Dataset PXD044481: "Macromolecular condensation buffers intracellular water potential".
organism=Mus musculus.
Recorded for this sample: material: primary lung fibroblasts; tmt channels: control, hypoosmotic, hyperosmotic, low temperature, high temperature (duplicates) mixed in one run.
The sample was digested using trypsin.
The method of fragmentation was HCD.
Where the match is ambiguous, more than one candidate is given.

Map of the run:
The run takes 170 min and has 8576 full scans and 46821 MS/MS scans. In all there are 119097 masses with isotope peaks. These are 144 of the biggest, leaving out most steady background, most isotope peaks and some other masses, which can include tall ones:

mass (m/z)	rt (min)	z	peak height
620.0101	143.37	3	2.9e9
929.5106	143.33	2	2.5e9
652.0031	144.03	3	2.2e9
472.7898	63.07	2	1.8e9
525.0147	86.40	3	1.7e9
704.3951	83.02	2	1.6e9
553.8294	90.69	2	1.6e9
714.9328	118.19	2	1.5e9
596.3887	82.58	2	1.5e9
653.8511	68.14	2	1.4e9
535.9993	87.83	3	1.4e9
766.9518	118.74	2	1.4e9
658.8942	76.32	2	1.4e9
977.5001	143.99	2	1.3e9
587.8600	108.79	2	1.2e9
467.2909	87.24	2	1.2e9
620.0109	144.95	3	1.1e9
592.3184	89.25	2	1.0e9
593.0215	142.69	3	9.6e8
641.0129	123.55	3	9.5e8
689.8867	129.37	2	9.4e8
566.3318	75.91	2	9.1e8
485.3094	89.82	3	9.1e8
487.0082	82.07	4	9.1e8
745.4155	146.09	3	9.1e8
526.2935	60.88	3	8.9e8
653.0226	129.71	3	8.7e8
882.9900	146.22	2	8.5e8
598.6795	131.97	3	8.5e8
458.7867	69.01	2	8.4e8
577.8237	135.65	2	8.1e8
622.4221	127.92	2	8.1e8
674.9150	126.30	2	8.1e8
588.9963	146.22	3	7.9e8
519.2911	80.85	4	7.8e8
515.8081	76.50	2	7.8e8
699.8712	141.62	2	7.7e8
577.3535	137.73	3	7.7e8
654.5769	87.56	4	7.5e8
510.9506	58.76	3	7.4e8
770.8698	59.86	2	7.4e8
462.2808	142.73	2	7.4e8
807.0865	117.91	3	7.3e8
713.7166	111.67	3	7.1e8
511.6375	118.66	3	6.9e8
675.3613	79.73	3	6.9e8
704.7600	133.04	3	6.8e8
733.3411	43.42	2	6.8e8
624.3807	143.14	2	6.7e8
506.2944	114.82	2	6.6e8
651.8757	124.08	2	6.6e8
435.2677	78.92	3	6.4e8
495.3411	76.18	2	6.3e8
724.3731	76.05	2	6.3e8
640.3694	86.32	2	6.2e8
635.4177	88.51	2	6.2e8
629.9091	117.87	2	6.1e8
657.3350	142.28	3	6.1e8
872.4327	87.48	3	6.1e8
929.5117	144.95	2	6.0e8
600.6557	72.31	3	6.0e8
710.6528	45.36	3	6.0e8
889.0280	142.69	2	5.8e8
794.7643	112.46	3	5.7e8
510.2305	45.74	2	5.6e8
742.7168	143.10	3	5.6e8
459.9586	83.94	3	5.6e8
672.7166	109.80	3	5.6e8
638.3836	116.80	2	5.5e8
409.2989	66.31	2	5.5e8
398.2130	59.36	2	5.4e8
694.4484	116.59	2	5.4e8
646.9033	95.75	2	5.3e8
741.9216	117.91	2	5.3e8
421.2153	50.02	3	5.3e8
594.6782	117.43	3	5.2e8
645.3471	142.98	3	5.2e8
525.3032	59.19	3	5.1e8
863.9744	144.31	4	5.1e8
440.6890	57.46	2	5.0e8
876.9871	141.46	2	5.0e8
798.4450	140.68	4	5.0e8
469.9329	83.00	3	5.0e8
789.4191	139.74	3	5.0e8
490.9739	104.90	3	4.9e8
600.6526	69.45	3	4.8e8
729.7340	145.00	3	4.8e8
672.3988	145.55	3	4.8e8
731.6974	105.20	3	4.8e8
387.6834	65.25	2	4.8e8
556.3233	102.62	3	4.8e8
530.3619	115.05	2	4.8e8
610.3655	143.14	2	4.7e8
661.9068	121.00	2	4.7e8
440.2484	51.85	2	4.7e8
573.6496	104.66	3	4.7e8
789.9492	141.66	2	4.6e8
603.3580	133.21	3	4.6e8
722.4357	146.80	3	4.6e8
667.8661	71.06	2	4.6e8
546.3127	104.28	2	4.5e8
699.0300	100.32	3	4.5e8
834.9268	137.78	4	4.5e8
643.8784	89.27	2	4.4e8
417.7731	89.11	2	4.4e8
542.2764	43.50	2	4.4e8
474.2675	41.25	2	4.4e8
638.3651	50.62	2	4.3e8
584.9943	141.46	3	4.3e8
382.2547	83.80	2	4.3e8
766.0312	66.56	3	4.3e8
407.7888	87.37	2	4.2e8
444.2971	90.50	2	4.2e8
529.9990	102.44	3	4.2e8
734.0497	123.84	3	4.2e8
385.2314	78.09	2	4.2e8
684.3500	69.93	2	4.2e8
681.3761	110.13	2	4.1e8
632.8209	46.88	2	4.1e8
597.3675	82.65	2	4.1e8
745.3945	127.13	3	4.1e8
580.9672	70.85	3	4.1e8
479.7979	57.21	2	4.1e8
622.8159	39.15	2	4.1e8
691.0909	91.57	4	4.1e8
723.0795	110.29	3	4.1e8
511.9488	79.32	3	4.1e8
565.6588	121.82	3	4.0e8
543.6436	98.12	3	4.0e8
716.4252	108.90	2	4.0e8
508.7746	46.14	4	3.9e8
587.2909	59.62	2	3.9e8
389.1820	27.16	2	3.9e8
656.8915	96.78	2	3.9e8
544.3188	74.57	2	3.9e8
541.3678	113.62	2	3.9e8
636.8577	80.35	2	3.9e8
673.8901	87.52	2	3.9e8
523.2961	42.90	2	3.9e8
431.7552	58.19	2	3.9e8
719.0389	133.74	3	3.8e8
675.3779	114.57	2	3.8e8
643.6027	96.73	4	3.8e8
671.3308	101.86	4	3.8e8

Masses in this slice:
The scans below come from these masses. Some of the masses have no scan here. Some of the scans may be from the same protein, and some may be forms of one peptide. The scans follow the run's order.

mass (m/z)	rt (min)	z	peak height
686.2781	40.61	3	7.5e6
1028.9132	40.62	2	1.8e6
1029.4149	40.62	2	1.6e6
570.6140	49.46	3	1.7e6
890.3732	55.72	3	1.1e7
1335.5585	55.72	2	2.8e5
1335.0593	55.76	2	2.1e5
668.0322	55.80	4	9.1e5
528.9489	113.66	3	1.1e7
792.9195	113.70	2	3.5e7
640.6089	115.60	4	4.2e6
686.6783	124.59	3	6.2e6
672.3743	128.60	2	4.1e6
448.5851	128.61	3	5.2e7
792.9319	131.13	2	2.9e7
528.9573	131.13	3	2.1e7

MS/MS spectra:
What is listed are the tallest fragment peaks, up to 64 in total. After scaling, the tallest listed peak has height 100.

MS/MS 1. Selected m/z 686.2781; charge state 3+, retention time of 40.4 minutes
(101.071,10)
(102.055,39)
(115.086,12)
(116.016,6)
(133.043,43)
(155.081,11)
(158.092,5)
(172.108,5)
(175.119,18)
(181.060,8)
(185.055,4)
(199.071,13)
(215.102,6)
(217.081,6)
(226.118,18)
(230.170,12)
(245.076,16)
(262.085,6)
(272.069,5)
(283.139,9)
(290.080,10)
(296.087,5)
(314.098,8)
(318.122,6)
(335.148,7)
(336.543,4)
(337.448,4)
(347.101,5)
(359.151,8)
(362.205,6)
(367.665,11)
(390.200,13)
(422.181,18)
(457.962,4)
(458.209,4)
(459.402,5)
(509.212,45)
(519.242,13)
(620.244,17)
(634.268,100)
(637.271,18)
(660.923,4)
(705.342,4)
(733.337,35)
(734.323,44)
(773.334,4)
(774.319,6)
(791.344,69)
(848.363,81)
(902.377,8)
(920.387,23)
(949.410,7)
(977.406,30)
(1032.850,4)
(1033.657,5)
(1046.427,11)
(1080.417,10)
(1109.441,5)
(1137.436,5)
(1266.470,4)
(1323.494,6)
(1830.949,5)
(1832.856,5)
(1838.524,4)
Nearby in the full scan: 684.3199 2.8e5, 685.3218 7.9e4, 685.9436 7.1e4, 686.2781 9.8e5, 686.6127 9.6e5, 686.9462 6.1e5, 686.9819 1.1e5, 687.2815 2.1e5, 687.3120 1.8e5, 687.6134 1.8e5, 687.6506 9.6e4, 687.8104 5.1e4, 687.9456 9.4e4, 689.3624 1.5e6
Matched peaks: y1 +R 175.119 | y2 +C[Carbamidomethyl] 335.148 | y3 +S 422.181 | y4 +S 509.212 | y5 +Q 637.271 | y6 +P 734.323 | y6(2+) 367.665 | y7 +G 791.344 | y8 +E 920.387 | y9 +C[Carbamidomethyl] 1080.417 | b1 +[TMT6plex]-C[Carbamidomethyl] 390.200 | b2 +E 519.242 | b3 +D 634.268 | b4 +V 733.337 | b5 +D 848.363 | b6 +E 977.406 | b7 +C[Carbamidomethyl] 1137.436 | b8 +E 1266.470 | b9 +G 1323.494 | y1-NH3 158.092 | y2-NH3 318.122 | y5-NH3 620.244 | y6-NH3(2+) 359.151 | y7-H2O 773.334 | y7-NH3 774.319 | y8-H2O 902.377 | a1 362.205 | a4 705.342 | a6 949.410 | a7 1109.441 | GP internal 155.081 | DV internal 215.102 | ED-CO internal 217.081 | PQ internal 226.118 | ED internal 245.076 | EC[Carbamidomethyl]-CO internal 262.085 | EC[Carbamidomethyl]-H2O internal 272.069 | GPQ internal 283.139 | EC[Carbamidomethyl] internal 290.080 | C[Carbamidomethyl]EG internal 347.101 | imm Q 101.071 | imm E 102.055 | imm C(cam) 133.043 | whole tag 230.170
ID: [TMT6plex]-C[Carbamidomethyl]EDVDEC[Carbamidomethyl]EGPQSSC[Carbamidomethyl]R 99%
From: Latent-transforming growth factor beta-binding protein 2 (Ltbp2, O08999)

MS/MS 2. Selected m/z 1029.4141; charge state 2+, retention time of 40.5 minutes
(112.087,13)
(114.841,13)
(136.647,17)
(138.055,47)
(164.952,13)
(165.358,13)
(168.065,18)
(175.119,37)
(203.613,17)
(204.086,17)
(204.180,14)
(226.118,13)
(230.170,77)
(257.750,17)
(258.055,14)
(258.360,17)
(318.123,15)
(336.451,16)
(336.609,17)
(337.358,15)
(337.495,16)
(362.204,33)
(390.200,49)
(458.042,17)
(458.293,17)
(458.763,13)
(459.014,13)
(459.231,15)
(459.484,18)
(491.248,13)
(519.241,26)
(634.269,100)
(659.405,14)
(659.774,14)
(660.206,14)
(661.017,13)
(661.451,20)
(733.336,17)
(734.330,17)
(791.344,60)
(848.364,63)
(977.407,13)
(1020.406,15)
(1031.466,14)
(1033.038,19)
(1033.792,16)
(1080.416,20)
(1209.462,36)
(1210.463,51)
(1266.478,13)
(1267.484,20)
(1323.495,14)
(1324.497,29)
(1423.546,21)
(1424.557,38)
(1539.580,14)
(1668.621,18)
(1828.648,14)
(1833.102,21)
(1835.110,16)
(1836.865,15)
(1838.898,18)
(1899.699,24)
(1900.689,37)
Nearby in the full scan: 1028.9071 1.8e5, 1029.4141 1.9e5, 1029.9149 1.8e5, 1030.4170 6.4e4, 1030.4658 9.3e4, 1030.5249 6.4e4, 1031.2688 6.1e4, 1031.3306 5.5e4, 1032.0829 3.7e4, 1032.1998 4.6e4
Matched peaks: y1 +R 175.119 | y6 734.330 | y7 +G 791.344 | y9 +C[Carbamidomethyl]E 1080.416 | y10 +E 1209.462 | y11 +D 1324.497 | y12 +V 1423.546 | b1 +[TMT6plex]-C[Carbamidomethyl] 390.200 | b2 +E 519.241 | b3 +D 634.269 | b4 +V 733.336 | b5 +D 848.364 | b6 +E 977.407 | b8 +C[Carbamidomethyl]E 1266.478 | b9 +G 1323.495 | y2-NH3 318.123 | a1 362.204 | a2 491.248 | parent-NH3(2+) 1020.406 | imm R-NH3 112.087 | whole tag 230.170 | y10 isotope 1210.463 | b8 isotope 1267.484 | y12 isotope 1424.557
ID: [TMT6plex]-C[Carbamidomethyl]EDVDEC[Carbamidomethyl]EGPQSSC[Carbamidomethyl]R selected as M+1 99%
From: Latent-transforming growth factor beta-binding protein 2 (Ltbp2, O08999)

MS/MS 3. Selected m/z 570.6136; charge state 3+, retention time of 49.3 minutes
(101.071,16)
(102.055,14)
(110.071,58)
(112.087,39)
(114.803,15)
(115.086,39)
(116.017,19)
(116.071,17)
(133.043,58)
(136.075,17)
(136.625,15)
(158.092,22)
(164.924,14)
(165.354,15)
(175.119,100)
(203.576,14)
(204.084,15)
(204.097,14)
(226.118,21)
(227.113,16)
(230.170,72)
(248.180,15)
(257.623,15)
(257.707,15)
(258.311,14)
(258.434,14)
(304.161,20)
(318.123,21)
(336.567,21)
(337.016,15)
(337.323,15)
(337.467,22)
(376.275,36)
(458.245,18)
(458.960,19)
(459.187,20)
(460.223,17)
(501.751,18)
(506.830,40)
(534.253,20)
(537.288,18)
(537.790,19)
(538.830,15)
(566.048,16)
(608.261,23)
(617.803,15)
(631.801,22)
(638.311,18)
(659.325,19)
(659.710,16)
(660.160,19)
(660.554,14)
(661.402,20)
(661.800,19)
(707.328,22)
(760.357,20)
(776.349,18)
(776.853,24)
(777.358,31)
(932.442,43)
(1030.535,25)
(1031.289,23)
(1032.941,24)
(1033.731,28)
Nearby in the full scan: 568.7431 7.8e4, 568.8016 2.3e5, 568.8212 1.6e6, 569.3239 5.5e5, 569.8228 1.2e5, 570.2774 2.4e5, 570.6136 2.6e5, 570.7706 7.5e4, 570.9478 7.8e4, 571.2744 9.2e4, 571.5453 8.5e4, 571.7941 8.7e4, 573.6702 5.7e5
Matched peaks: y1 +R 175.119 | y4 +C[Carbamidomethyl]IC[Carbamidomethyl] 608.261 | y5 +V 707.328 | y7 +PQ 932.442 | b3 +[TMT6plex]-GSC[Carbamidomethyl] 534.253 | b7(2+) 501.751 | y1-NH3 158.092 | y2-NH3 318.123 | b5-NH3 760.357 | imm Q 101.071 | imm R-NH3 112.087 | imm C(cam) 133.043 | whole tag 230.170
ID: [TMT6plex]-GSC[Carbamidomethyl]SRPQVC[Carbamidomethyl]IC[Carbamidomethyl]R selected as M+1 80%; alternatively anything else 20%
From: Latent-transforming growth factor beta-binding protein 2 (Ltbp2, O08999), if the peptide is right

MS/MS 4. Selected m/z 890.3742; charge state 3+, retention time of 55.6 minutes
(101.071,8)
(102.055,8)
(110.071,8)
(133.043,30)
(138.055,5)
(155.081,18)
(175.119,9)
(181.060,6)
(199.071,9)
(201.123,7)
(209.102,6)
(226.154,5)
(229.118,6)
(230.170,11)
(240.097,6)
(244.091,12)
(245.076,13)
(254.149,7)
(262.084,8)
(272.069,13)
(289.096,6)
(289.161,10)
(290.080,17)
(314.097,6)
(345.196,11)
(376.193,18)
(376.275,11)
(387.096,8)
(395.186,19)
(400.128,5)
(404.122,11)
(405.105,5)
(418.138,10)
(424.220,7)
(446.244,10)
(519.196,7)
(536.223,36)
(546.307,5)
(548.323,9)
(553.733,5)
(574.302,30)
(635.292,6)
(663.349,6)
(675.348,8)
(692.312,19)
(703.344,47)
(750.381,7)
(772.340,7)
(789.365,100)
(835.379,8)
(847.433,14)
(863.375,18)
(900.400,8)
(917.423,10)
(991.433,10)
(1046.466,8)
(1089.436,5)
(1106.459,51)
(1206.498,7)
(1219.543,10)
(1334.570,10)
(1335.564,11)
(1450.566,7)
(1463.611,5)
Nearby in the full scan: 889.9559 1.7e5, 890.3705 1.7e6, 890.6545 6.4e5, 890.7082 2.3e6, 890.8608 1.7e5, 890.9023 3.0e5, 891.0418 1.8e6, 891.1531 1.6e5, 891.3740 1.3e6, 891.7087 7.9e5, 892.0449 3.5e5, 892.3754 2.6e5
Matched peaks: y1 +R 175.119 | y3 +GG 289.161 | y4 +S 376.193 | y5 +C[Carbamidomethyl] 536.223 | y6 +V 635.292 | y7 +G 692.312 | y8 +P 789.365 | y8(2+) 395.186 | y9 +Q 917.423 | y10 +E 1046.466 | y11 +C[Carbamidomethyl] 1206.498 | y13 +DE 1450.566 | b1 +[TMT6plex]-D 345.196 | b2 +T 446.244 | b3 +Q 574.302 | b4 +E 703.344 | b5 +C[Carbamidomethyl] 863.375 | b6 +Q 991.433 | b7 +D 1106.459 | b8 +I 1219.543 | b9 +D 1334.570 | b10 +E 1463.611 | y5-NH3 519.196 | y8-NH3 772.340 | y9-NH3 900.400 | b7-NH3 1089.436 | a3 546.307 | a4 675.348 | a5 835.379 | PG internal 155.081 | DI-CO internal 201.123 | DI internal 229.118 | QD internal 244.091 | DE internal 245.076 | PGV internal 254.149 | EC[Carbamidomethyl]-CO internal 262.084 | EC[Carbamidomethyl]-H2O internal 272.069 | C[Carbamidomethyl]Q internal 289.096 | EC[Carbamidomethyl] internal 290.080 | DEC[Carbamidomethyl]-H2O internal 387.096 | QEC[Carbamidomethyl]-H2O internal 400.128 | C[Carbamidomethyl]QD internal 404.122 | DEC[Carbamidomethyl] internal 405.105 | QEC[Carbamidomethyl] internal 418.138 | imm Q 101.071 | imm E 102.055 | imm C(cam) 133.043 | whole tag 230.170 | b9 isotope 1335.564
ID: [TMT6plex]-DTQEC[Carbamidomethyl]QDIDEC[Carbamidomethyl]EQPGVC[Carbamidomethyl]SGGR 99%
From: Latent-transforming growth factor beta-binding protein 2 (Ltbp2, O08999)

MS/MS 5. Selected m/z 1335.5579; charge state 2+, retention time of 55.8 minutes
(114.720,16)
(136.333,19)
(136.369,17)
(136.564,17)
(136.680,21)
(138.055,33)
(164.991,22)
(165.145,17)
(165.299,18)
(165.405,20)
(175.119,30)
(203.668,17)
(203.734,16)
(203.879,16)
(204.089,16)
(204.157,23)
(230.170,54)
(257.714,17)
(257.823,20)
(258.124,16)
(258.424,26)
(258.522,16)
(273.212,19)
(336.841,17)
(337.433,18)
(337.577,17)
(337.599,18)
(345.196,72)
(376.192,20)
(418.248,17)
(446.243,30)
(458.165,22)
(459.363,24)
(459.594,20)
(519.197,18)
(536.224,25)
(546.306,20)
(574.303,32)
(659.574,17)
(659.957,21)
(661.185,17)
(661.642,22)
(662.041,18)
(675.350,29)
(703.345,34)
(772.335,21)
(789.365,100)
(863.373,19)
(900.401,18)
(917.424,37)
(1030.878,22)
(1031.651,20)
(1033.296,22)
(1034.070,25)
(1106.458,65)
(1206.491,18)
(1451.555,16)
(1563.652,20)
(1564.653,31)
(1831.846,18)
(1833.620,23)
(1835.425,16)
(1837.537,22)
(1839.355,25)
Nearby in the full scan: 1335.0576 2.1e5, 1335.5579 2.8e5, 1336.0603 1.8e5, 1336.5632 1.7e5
Matched peaks: y1 +R 175.119 | y4 +SGG 376.192 | y5 +C[Carbamidomethyl] 536.224 | y8 +PGV 789.365 | y9 +Q 917.424 | y11 +C[Carbamidomethyl]E 1206.491 | y14 +IDE 1563.652 | b1 +[TMT6plex]-D 345.196 | b2 +T 446.243 | b3 +Q 574.303 | b4 +E 703.345 | b5 +C[Carbamidomethyl] 863.373 | b7 +QD 1106.458 | y5-NH3 519.197 | y8-NH3 772.335 | y9-NH3 900.401 | a2 418.248 | a3 546.306 | a4 675.350 | whole tag 230.170 | y14 isotope 1564.653
ID: [TMT6plex]-DTQEC[Carbamidomethyl]QDIDEC[Carbamidomethyl]EQPGVC[Carbamidomethyl]SGGR selected as M+1 99%
From: Latent-transforming growth factor beta-binding protein 2 (Ltbp2, O08999)

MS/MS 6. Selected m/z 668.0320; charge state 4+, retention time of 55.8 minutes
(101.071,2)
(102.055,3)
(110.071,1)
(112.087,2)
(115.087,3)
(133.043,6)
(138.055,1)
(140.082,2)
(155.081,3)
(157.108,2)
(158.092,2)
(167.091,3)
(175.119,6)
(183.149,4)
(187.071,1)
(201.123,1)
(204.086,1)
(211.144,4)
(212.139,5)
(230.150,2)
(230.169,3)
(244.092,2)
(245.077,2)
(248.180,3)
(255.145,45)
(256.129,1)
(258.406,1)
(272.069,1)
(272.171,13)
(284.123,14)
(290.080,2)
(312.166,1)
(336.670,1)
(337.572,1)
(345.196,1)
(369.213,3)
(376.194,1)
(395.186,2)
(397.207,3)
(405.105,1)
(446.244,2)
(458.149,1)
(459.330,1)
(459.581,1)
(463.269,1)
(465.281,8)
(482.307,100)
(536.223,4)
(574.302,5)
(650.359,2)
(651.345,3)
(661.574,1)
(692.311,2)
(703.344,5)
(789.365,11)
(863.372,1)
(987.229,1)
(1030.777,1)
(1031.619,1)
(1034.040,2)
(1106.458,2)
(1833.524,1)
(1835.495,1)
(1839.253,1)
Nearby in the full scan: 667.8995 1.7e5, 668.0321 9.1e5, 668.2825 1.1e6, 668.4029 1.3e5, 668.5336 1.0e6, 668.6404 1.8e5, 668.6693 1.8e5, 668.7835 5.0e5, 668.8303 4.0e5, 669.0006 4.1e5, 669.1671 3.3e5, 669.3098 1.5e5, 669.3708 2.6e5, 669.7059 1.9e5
Same neutral mass as scan 4, at another charge and at about the same time. The peaks in common include scan 4's b5, b7, y1, y4, y5, y7, y8 and y8(2+).
Matched peaks: y1 +R 175.119 | y4 +SGG 376.194 | y5 +C[Carbamidomethyl] 536.223 | y7 +GV 692.311 | y8 +P 789.365 | y8(2+) 395.186 | b1 +[TMT6plex]-D 345.196 | b2 +T 446.244 | b3 +Q 574.302 | b4 +E 703.344 | b5 +C[Carbamidomethyl] 863.372 | b7 +QD 1106.458 | y1-H2O 157.108 | y1-NH3 158.092 | imm Q 101.071 | imm E 102.055 | imm R-NH3 112.087 | imm C(cam) 133.043 | whole tag 230.169
ID: [TMT6plex]-DTQEC[Carbamidomethyl]QDIDEC[Carbamidomethyl]EQPGVC[Carbamidomethyl]SGGR 90%
From: Latent-transforming growth factor beta-binding protein 2 (Ltbp2, O08999)

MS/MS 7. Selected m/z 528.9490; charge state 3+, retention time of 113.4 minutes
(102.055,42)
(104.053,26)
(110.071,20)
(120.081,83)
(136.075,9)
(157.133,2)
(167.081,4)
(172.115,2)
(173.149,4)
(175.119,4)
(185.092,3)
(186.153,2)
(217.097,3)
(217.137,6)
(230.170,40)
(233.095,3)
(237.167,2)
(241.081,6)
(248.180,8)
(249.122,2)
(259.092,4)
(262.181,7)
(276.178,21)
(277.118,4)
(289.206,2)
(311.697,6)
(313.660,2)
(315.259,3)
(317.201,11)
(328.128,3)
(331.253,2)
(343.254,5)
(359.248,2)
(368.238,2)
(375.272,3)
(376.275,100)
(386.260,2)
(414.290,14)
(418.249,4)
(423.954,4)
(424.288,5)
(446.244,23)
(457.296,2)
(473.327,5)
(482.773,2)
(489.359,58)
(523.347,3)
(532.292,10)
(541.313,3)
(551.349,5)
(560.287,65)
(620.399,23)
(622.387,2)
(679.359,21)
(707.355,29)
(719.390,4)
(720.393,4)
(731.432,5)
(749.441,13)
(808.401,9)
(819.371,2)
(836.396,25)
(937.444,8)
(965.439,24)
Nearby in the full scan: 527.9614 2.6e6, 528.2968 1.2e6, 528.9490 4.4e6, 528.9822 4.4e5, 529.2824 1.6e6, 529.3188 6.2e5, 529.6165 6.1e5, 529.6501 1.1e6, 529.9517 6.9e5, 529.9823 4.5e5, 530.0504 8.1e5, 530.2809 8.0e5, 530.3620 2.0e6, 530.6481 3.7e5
Matched peaks: y1 +K[TMT6plex] 376.275 | y2 +L 489.359 | y3 +M 620.399 | y4 +E 749.441 | b1 +[TMT6plex]-S 317.201 | b2 +E 446.244 | b3 +N 560.287 | b4 +F 707.355 | b5 +E 836.396 | b6 +E 965.439 | y1-NH3 359.248 | y4-H2O 731.432 | b5-NH3 819.371 | a1 289.206 | a2 418.249 | a3 532.292 | a4 679.359 | a5 808.401 | a6 937.444 | EE-H2O internal 241.081 | FE-CO internal 249.122 | EE internal 259.092 | FE internal 277.118 | imm E 102.055 | imm M 104.053 | imm F 120.081 | whole tag 230.170
ID: [TMT6plex]-SENFEEMLK[TMT6plex] 99%
From: Cellular retinoic acid-binding protein 2 (Crabp2, P22935)

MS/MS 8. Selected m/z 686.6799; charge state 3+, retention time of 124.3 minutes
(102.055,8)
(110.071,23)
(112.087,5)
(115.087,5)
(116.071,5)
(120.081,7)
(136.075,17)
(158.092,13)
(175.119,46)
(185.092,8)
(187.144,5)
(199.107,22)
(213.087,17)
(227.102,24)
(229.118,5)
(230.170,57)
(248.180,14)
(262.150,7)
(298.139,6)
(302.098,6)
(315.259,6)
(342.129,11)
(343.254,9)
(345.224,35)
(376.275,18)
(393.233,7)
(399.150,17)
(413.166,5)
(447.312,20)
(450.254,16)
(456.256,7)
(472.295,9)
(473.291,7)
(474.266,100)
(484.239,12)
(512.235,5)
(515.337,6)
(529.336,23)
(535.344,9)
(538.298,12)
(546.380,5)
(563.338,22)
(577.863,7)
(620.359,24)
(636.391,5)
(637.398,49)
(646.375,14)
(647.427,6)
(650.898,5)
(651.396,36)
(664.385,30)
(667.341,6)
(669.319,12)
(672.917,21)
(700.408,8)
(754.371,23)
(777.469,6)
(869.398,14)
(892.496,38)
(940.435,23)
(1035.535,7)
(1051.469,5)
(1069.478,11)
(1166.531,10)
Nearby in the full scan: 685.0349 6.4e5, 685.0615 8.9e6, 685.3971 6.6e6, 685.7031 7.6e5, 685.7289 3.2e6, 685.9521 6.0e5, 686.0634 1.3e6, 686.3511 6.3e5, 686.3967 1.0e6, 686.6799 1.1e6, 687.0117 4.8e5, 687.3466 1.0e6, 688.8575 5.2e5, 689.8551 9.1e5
Matched peaks: y1 +R 175.119 | y2 +S 262.150 | y4 +YL 538.298 | y5 +E 667.341 | y6 +S 754.371 | y7 +D 869.398 | y8 +A 940.435 | y9 +E 1069.478 | y10 +P 1166.531 | b1 +[TMT6plex]-Y 393.233 | b2 +G 450.254 | b3 +L 563.338 | b4 +T 664.385 | b5 +L 777.469 | b6 +D 892.496 | y1-NH3 158.092 | y9-H2O 1051.469 | b4-H2O 646.375 | a3 535.344 | a4 636.391 | PEA internal 298.139 | DPE internal 342.129 | DPEA internal 413.166 | imm E 102.055 | imm R-NH3 112.087 | imm Y 136.075 | whole tag 230.170
ID: [TMT6plex]-YGLTLDPEADSEYLSR 99%
From: Supervillin (Svil, Q8K4L3)

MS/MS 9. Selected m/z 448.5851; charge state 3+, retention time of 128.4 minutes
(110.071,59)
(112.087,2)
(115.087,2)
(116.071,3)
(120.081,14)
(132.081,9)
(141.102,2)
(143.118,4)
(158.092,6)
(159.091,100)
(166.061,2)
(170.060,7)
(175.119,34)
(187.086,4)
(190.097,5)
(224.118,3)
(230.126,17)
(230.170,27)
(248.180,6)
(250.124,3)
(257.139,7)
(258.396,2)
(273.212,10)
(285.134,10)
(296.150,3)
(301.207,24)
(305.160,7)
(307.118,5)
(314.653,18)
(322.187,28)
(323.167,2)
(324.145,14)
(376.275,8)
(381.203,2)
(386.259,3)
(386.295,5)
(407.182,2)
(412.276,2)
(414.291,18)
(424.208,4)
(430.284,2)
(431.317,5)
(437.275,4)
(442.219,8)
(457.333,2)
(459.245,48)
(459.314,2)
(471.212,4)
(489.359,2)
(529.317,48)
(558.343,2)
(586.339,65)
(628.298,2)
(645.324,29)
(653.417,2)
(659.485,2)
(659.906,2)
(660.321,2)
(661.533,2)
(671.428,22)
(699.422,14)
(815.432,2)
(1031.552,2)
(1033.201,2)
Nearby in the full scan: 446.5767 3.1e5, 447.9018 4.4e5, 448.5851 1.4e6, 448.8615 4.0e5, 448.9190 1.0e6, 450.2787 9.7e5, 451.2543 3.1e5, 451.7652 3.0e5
Matched peaks: y1 +R 175.119 | y2 +F 322.187 | y3 +H 459.245 | y3(2+) 230.126 | y4 +W 645.324 | y4(2+) 323.167 | y6 +GL 815.432 | b1 +[TMT6plex]-A 301.207 | b2 +L 414.291 | b3 +D 529.317 | b4 +G 586.339 | b5 +L 699.422 | y1-NH3 158.092 | y2-NH3 305.160 | y3-NH3 442.219 | y4-NH3 628.298 | y4-NH3(2+) 314.653 | a1 273.212 | a2 386.295 | a4 558.343 | a5 671.428 | HF-CO internal 257.139 | HF internal 285.134 | WH-CO internal 296.150 | WH internal 324.145 | WHF internal 471.212 | imm H 110.071 | imm R-NH3 112.087 | imm F 120.081 | imm W 159.091 | whole tag 230.170
ID: [TMT6plex]-ALDGLWHFR 99%
From: Beta-glucuronidase (Gusb, P12265)

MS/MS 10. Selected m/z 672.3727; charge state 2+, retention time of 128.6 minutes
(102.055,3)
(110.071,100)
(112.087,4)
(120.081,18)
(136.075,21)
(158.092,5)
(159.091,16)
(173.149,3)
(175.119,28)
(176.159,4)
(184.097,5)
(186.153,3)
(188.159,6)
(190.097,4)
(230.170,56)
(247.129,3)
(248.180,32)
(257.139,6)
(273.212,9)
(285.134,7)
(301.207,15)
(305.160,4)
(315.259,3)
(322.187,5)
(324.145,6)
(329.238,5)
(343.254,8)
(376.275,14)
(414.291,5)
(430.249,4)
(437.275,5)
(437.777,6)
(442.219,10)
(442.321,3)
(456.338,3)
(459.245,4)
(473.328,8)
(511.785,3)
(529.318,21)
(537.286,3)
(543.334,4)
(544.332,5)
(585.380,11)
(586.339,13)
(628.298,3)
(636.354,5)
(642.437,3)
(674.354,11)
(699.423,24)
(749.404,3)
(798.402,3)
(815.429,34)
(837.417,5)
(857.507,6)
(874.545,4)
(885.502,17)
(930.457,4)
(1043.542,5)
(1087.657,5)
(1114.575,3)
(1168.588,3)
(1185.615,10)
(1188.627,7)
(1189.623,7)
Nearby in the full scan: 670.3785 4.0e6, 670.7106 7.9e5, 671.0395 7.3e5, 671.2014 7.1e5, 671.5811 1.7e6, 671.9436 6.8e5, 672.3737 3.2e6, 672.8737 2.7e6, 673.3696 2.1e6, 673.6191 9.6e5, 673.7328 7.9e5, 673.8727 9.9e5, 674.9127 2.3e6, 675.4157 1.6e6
Same neutral mass as scan 9, at another charge and at about the same time. Recurring here: scan 9's b2, b3, b4, b5, y1, y2, y3 and y6.
Matched peaks: y1 +R 175.119 | y2 +F 322.187 | y3 +H 459.245 | y6 +GLW 815.429 | y7 +D 930.457 | y8 +L 1043.542 | b1 +[TMT6plex]-A 301.207 | b2 +L 414.291 | b3 +D 529.318 | b4 +G 586.339 | b5 +L 699.423 | b6 +W 885.502 | b7(2+) +H 511.785 | y1-NH3 158.092 | y2-NH3 305.160 | y3-NH3 442.219 | y4-NH3 628.298 | y6-NH3 798.402 | a1 273.212 | a6 857.507 | HF-CO internal 257.139 | HF internal 285.134 | WH internal 324.145 | imm H 110.071 | imm R-NH3 112.087 | imm F 120.081 | imm W 159.091 | whole tag 230.170
ID: [TMT6plex]-ALDGLWHFR 99%
From: Beta-glucuronidase (Gusb, P12265)

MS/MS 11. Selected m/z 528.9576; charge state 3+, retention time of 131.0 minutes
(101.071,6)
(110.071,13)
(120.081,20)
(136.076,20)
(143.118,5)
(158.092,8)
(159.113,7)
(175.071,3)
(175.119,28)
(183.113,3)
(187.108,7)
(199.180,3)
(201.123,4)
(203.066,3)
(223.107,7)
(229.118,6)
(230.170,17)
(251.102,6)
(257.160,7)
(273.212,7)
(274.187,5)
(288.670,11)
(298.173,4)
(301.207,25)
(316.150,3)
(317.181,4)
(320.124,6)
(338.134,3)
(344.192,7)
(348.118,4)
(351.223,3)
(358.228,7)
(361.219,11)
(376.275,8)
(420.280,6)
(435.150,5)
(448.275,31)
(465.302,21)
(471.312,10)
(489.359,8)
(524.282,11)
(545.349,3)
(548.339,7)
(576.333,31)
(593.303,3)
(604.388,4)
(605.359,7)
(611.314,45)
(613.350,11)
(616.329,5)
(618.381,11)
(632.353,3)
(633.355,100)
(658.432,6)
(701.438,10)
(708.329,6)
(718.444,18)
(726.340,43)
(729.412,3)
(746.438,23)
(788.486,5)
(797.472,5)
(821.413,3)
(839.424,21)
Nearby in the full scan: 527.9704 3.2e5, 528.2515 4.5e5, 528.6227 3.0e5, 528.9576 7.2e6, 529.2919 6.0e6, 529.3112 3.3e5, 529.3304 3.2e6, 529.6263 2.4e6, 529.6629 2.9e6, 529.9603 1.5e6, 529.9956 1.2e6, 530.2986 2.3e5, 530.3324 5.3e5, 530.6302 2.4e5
Matched peaks: y1 +R 175.119 | y2 +V 274.187 | y3 +S 361.219 | y4 +Y 524.282 | y5 +S 611.314 | y6 +D 726.340 | y7 +L 839.424 | b1 +[TMT6plex]-A 301.207 | b2 +F 448.275 | b3 +Q 576.333 | b4 +G 633.355 | b5 +L 746.438 | y1-NH3 158.092 | y2-NH3 257.160 | y3-NH3 344.192 | y5-H2O 593.303 | y6-H2O 708.329 | y7-H2O 821.413 | b4-NH3 616.329 | b5-NH3 729.412 | a1 273.212 | a2 420.280 | a3 548.339 | a4 605.359 | a5 718.444 | SV-CO internal 159.113 | DS-CO internal 175.071 | SV internal 187.108 | LD-CO internal 201.123 | DS internal 203.066 | SY-CO internal 223.107 | LD internal 229.118 | SY internal 251.102 | LDS internal 316.150 | SYS-H2O internal 320.124 | SYS internal 338.134 | imm Q 101.071 | imm F 120.081 | imm Y 136.076 | whole tag 230.170
ID: [TMT6plex]-AFQGLLDSYSVR 99%
From: Nicotinate phosphoribosyltransferase (Naprt, Q8CC86)
Probable co-eluting peptide: [TMT6plex]-QIFIGPPDIK[TMT6plex], charge 3, m/z 529.33; its peaks: y1 376.275 | b2 471.312 | y2 489.359 | y3 604.388 | b3 618.381 | y4 701.438 | b5 788.486

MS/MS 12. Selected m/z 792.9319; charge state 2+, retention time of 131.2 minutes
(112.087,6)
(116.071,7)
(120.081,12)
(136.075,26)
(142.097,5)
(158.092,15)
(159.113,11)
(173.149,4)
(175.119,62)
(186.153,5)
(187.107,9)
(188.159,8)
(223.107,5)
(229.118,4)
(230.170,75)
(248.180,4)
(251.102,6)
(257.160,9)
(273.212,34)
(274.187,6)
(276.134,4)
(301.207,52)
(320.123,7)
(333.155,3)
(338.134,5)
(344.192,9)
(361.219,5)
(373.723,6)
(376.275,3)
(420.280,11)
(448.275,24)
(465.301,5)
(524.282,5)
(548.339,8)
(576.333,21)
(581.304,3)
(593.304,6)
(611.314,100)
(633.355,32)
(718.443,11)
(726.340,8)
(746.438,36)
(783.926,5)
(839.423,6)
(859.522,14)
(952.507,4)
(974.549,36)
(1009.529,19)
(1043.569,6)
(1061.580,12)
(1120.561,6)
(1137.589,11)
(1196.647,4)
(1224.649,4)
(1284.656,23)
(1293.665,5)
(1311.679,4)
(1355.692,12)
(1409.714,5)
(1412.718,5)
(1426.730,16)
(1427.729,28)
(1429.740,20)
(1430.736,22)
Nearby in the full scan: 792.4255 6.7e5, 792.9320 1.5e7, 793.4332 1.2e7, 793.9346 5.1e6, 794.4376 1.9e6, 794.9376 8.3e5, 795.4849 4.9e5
The same neutral mass as scan 11, at another charge and at about the same time. Recurring here: that scan's b5, y1, y2, y3, y4, y5, y6 and y7.
Matched peaks: y1 +R 175.119 | y2 +V 274.187 | y3 +S 361.219 | y4 +Y 524.282 | y5 +S 611.314 | y6 +D 726.340 | y7 +L 839.423 | y8 +L 952.507 | y9 +G 1009.529 | y10 +Q 1137.589 | y11 +F 1284.656 | b1 +[TMT6plex]-A 301.207 | b2 +F 448.275 | b3 +Q 576.333 | b4 +G 633.355 | b5 +L 746.438 | b6 +L 859.522 | b7 +D 974.549 | b8 +S 1061.580 | b9 +Y 1224.649 | b10 +S 1311.679 | y1-NH3 158.092 | y2-NH3 257.160 | y3-NH3 344.192 | y5-H2O 593.304 | y10-NH3 1120.561 | b8-H2O 1043.569 | b10-H2O 1293.665 | a1 273.212 | a2 420.280 | a3 548.339 | a5 718.443 | a9 1196.647 | parent-H2O(2+) 783.926 | SV-CO internal 159.113 | SV internal 187.107 | SY-CO internal 223.107 | LD internal 229.118 | SY internal 251.102 | FQ internal 276.134 | SYS-H2O internal 320.123 | FQG internal 333.155 | SYS internal 338.134 | imm R-NH3 112.087 | imm F 120.081 | imm Y 136.075 | whole tag 230.170
ID: [TMT6plex]-AFQGLLDSYSVR 99%
From: Nicotinate phosphoribosyltransferase (Naprt, Q8CC86)

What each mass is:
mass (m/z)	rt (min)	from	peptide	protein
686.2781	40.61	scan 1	[TMT6plex]-C[Carbamidomethyl]EDVDEC[Carbamidomethyl]EGPQSSC[Carbamidomethyl]R	Ltbp2
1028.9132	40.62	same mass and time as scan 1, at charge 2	[TMT6plex]-C[Carbamidomethyl]EDVDEC[Carbamidomethyl]EGPQSSC[Carbamidomethyl]R	Ltbp2
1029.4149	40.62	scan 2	[TMT6plex]-C[Carbamidomethyl]EDVDEC[Carbamidomethyl]EGPQSSC[Carbamidomethyl]R selected as M+1	Ltbp2
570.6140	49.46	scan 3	[TMT6plex]-GSC[Carbamidomethyl]SRPQVC[Carbamidomethyl]IC[Carbamidomethyl]R selected as M+1 (uncertain)	Ltbp2, if the peptide is right
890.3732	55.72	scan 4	[TMT6plex]-DTQEC[Carbamidomethyl]QDIDEC[Carbamidomethyl]EQPGVC[Carbamidomethyl]SGGR	Ltbp2
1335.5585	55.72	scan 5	[TMT6plex]-DTQEC[Carbamidomethyl]QDIDEC[Carbamidomethyl]EQPGVC[Carbamidomethyl]SGGR selected as M+1	Ltbp2
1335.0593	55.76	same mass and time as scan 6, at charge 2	[TMT6plex]-DTQEC[Carbamidomethyl]QDIDEC[Carbamidomethyl]EQPGVC[Carbamidomethyl]SGGR	Ltbp2
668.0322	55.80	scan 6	[TMT6plex]-DTQEC[Carbamidomethyl]QDIDEC[Carbamidomethyl]EQPGVC[Carbamidomethyl]SGGR	Ltbp2
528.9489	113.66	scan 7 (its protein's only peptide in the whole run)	[TMT6plex]-SENFEEMLK[TMT6plex]	Crabp2 (rests on one peptide)
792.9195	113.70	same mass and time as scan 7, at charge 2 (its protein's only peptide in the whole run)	[TMT6plex]-SENFEEMLK[TMT6plex]	Crabp2 (rests on one peptide)
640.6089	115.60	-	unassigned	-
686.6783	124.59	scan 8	[TMT6plex]-YGLTLDPEADSEYLSR	Svil
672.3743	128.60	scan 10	[TMT6plex]-ALDGLWHFR	Gusb
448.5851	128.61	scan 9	[TMT6plex]-ALDGLWHFR	Gusb
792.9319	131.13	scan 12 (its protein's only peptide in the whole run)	[TMT6plex]-AFQGLLDSYSVR	Naprt (rests on one peptide)
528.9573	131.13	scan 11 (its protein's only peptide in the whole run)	[TMT6plex]-AFQGLLDSYSVR	Naprt (rests on one peptide)

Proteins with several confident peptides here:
- Scans 1, 2, 4, 5 and 6: 2 peptides of Latent-transforming growth factor beta-binding protein 2 (Ltbp2, O08999). These scans cover residues 915-935 and 1124-1138 of its 1813 residues. Scan 3 may belong here too.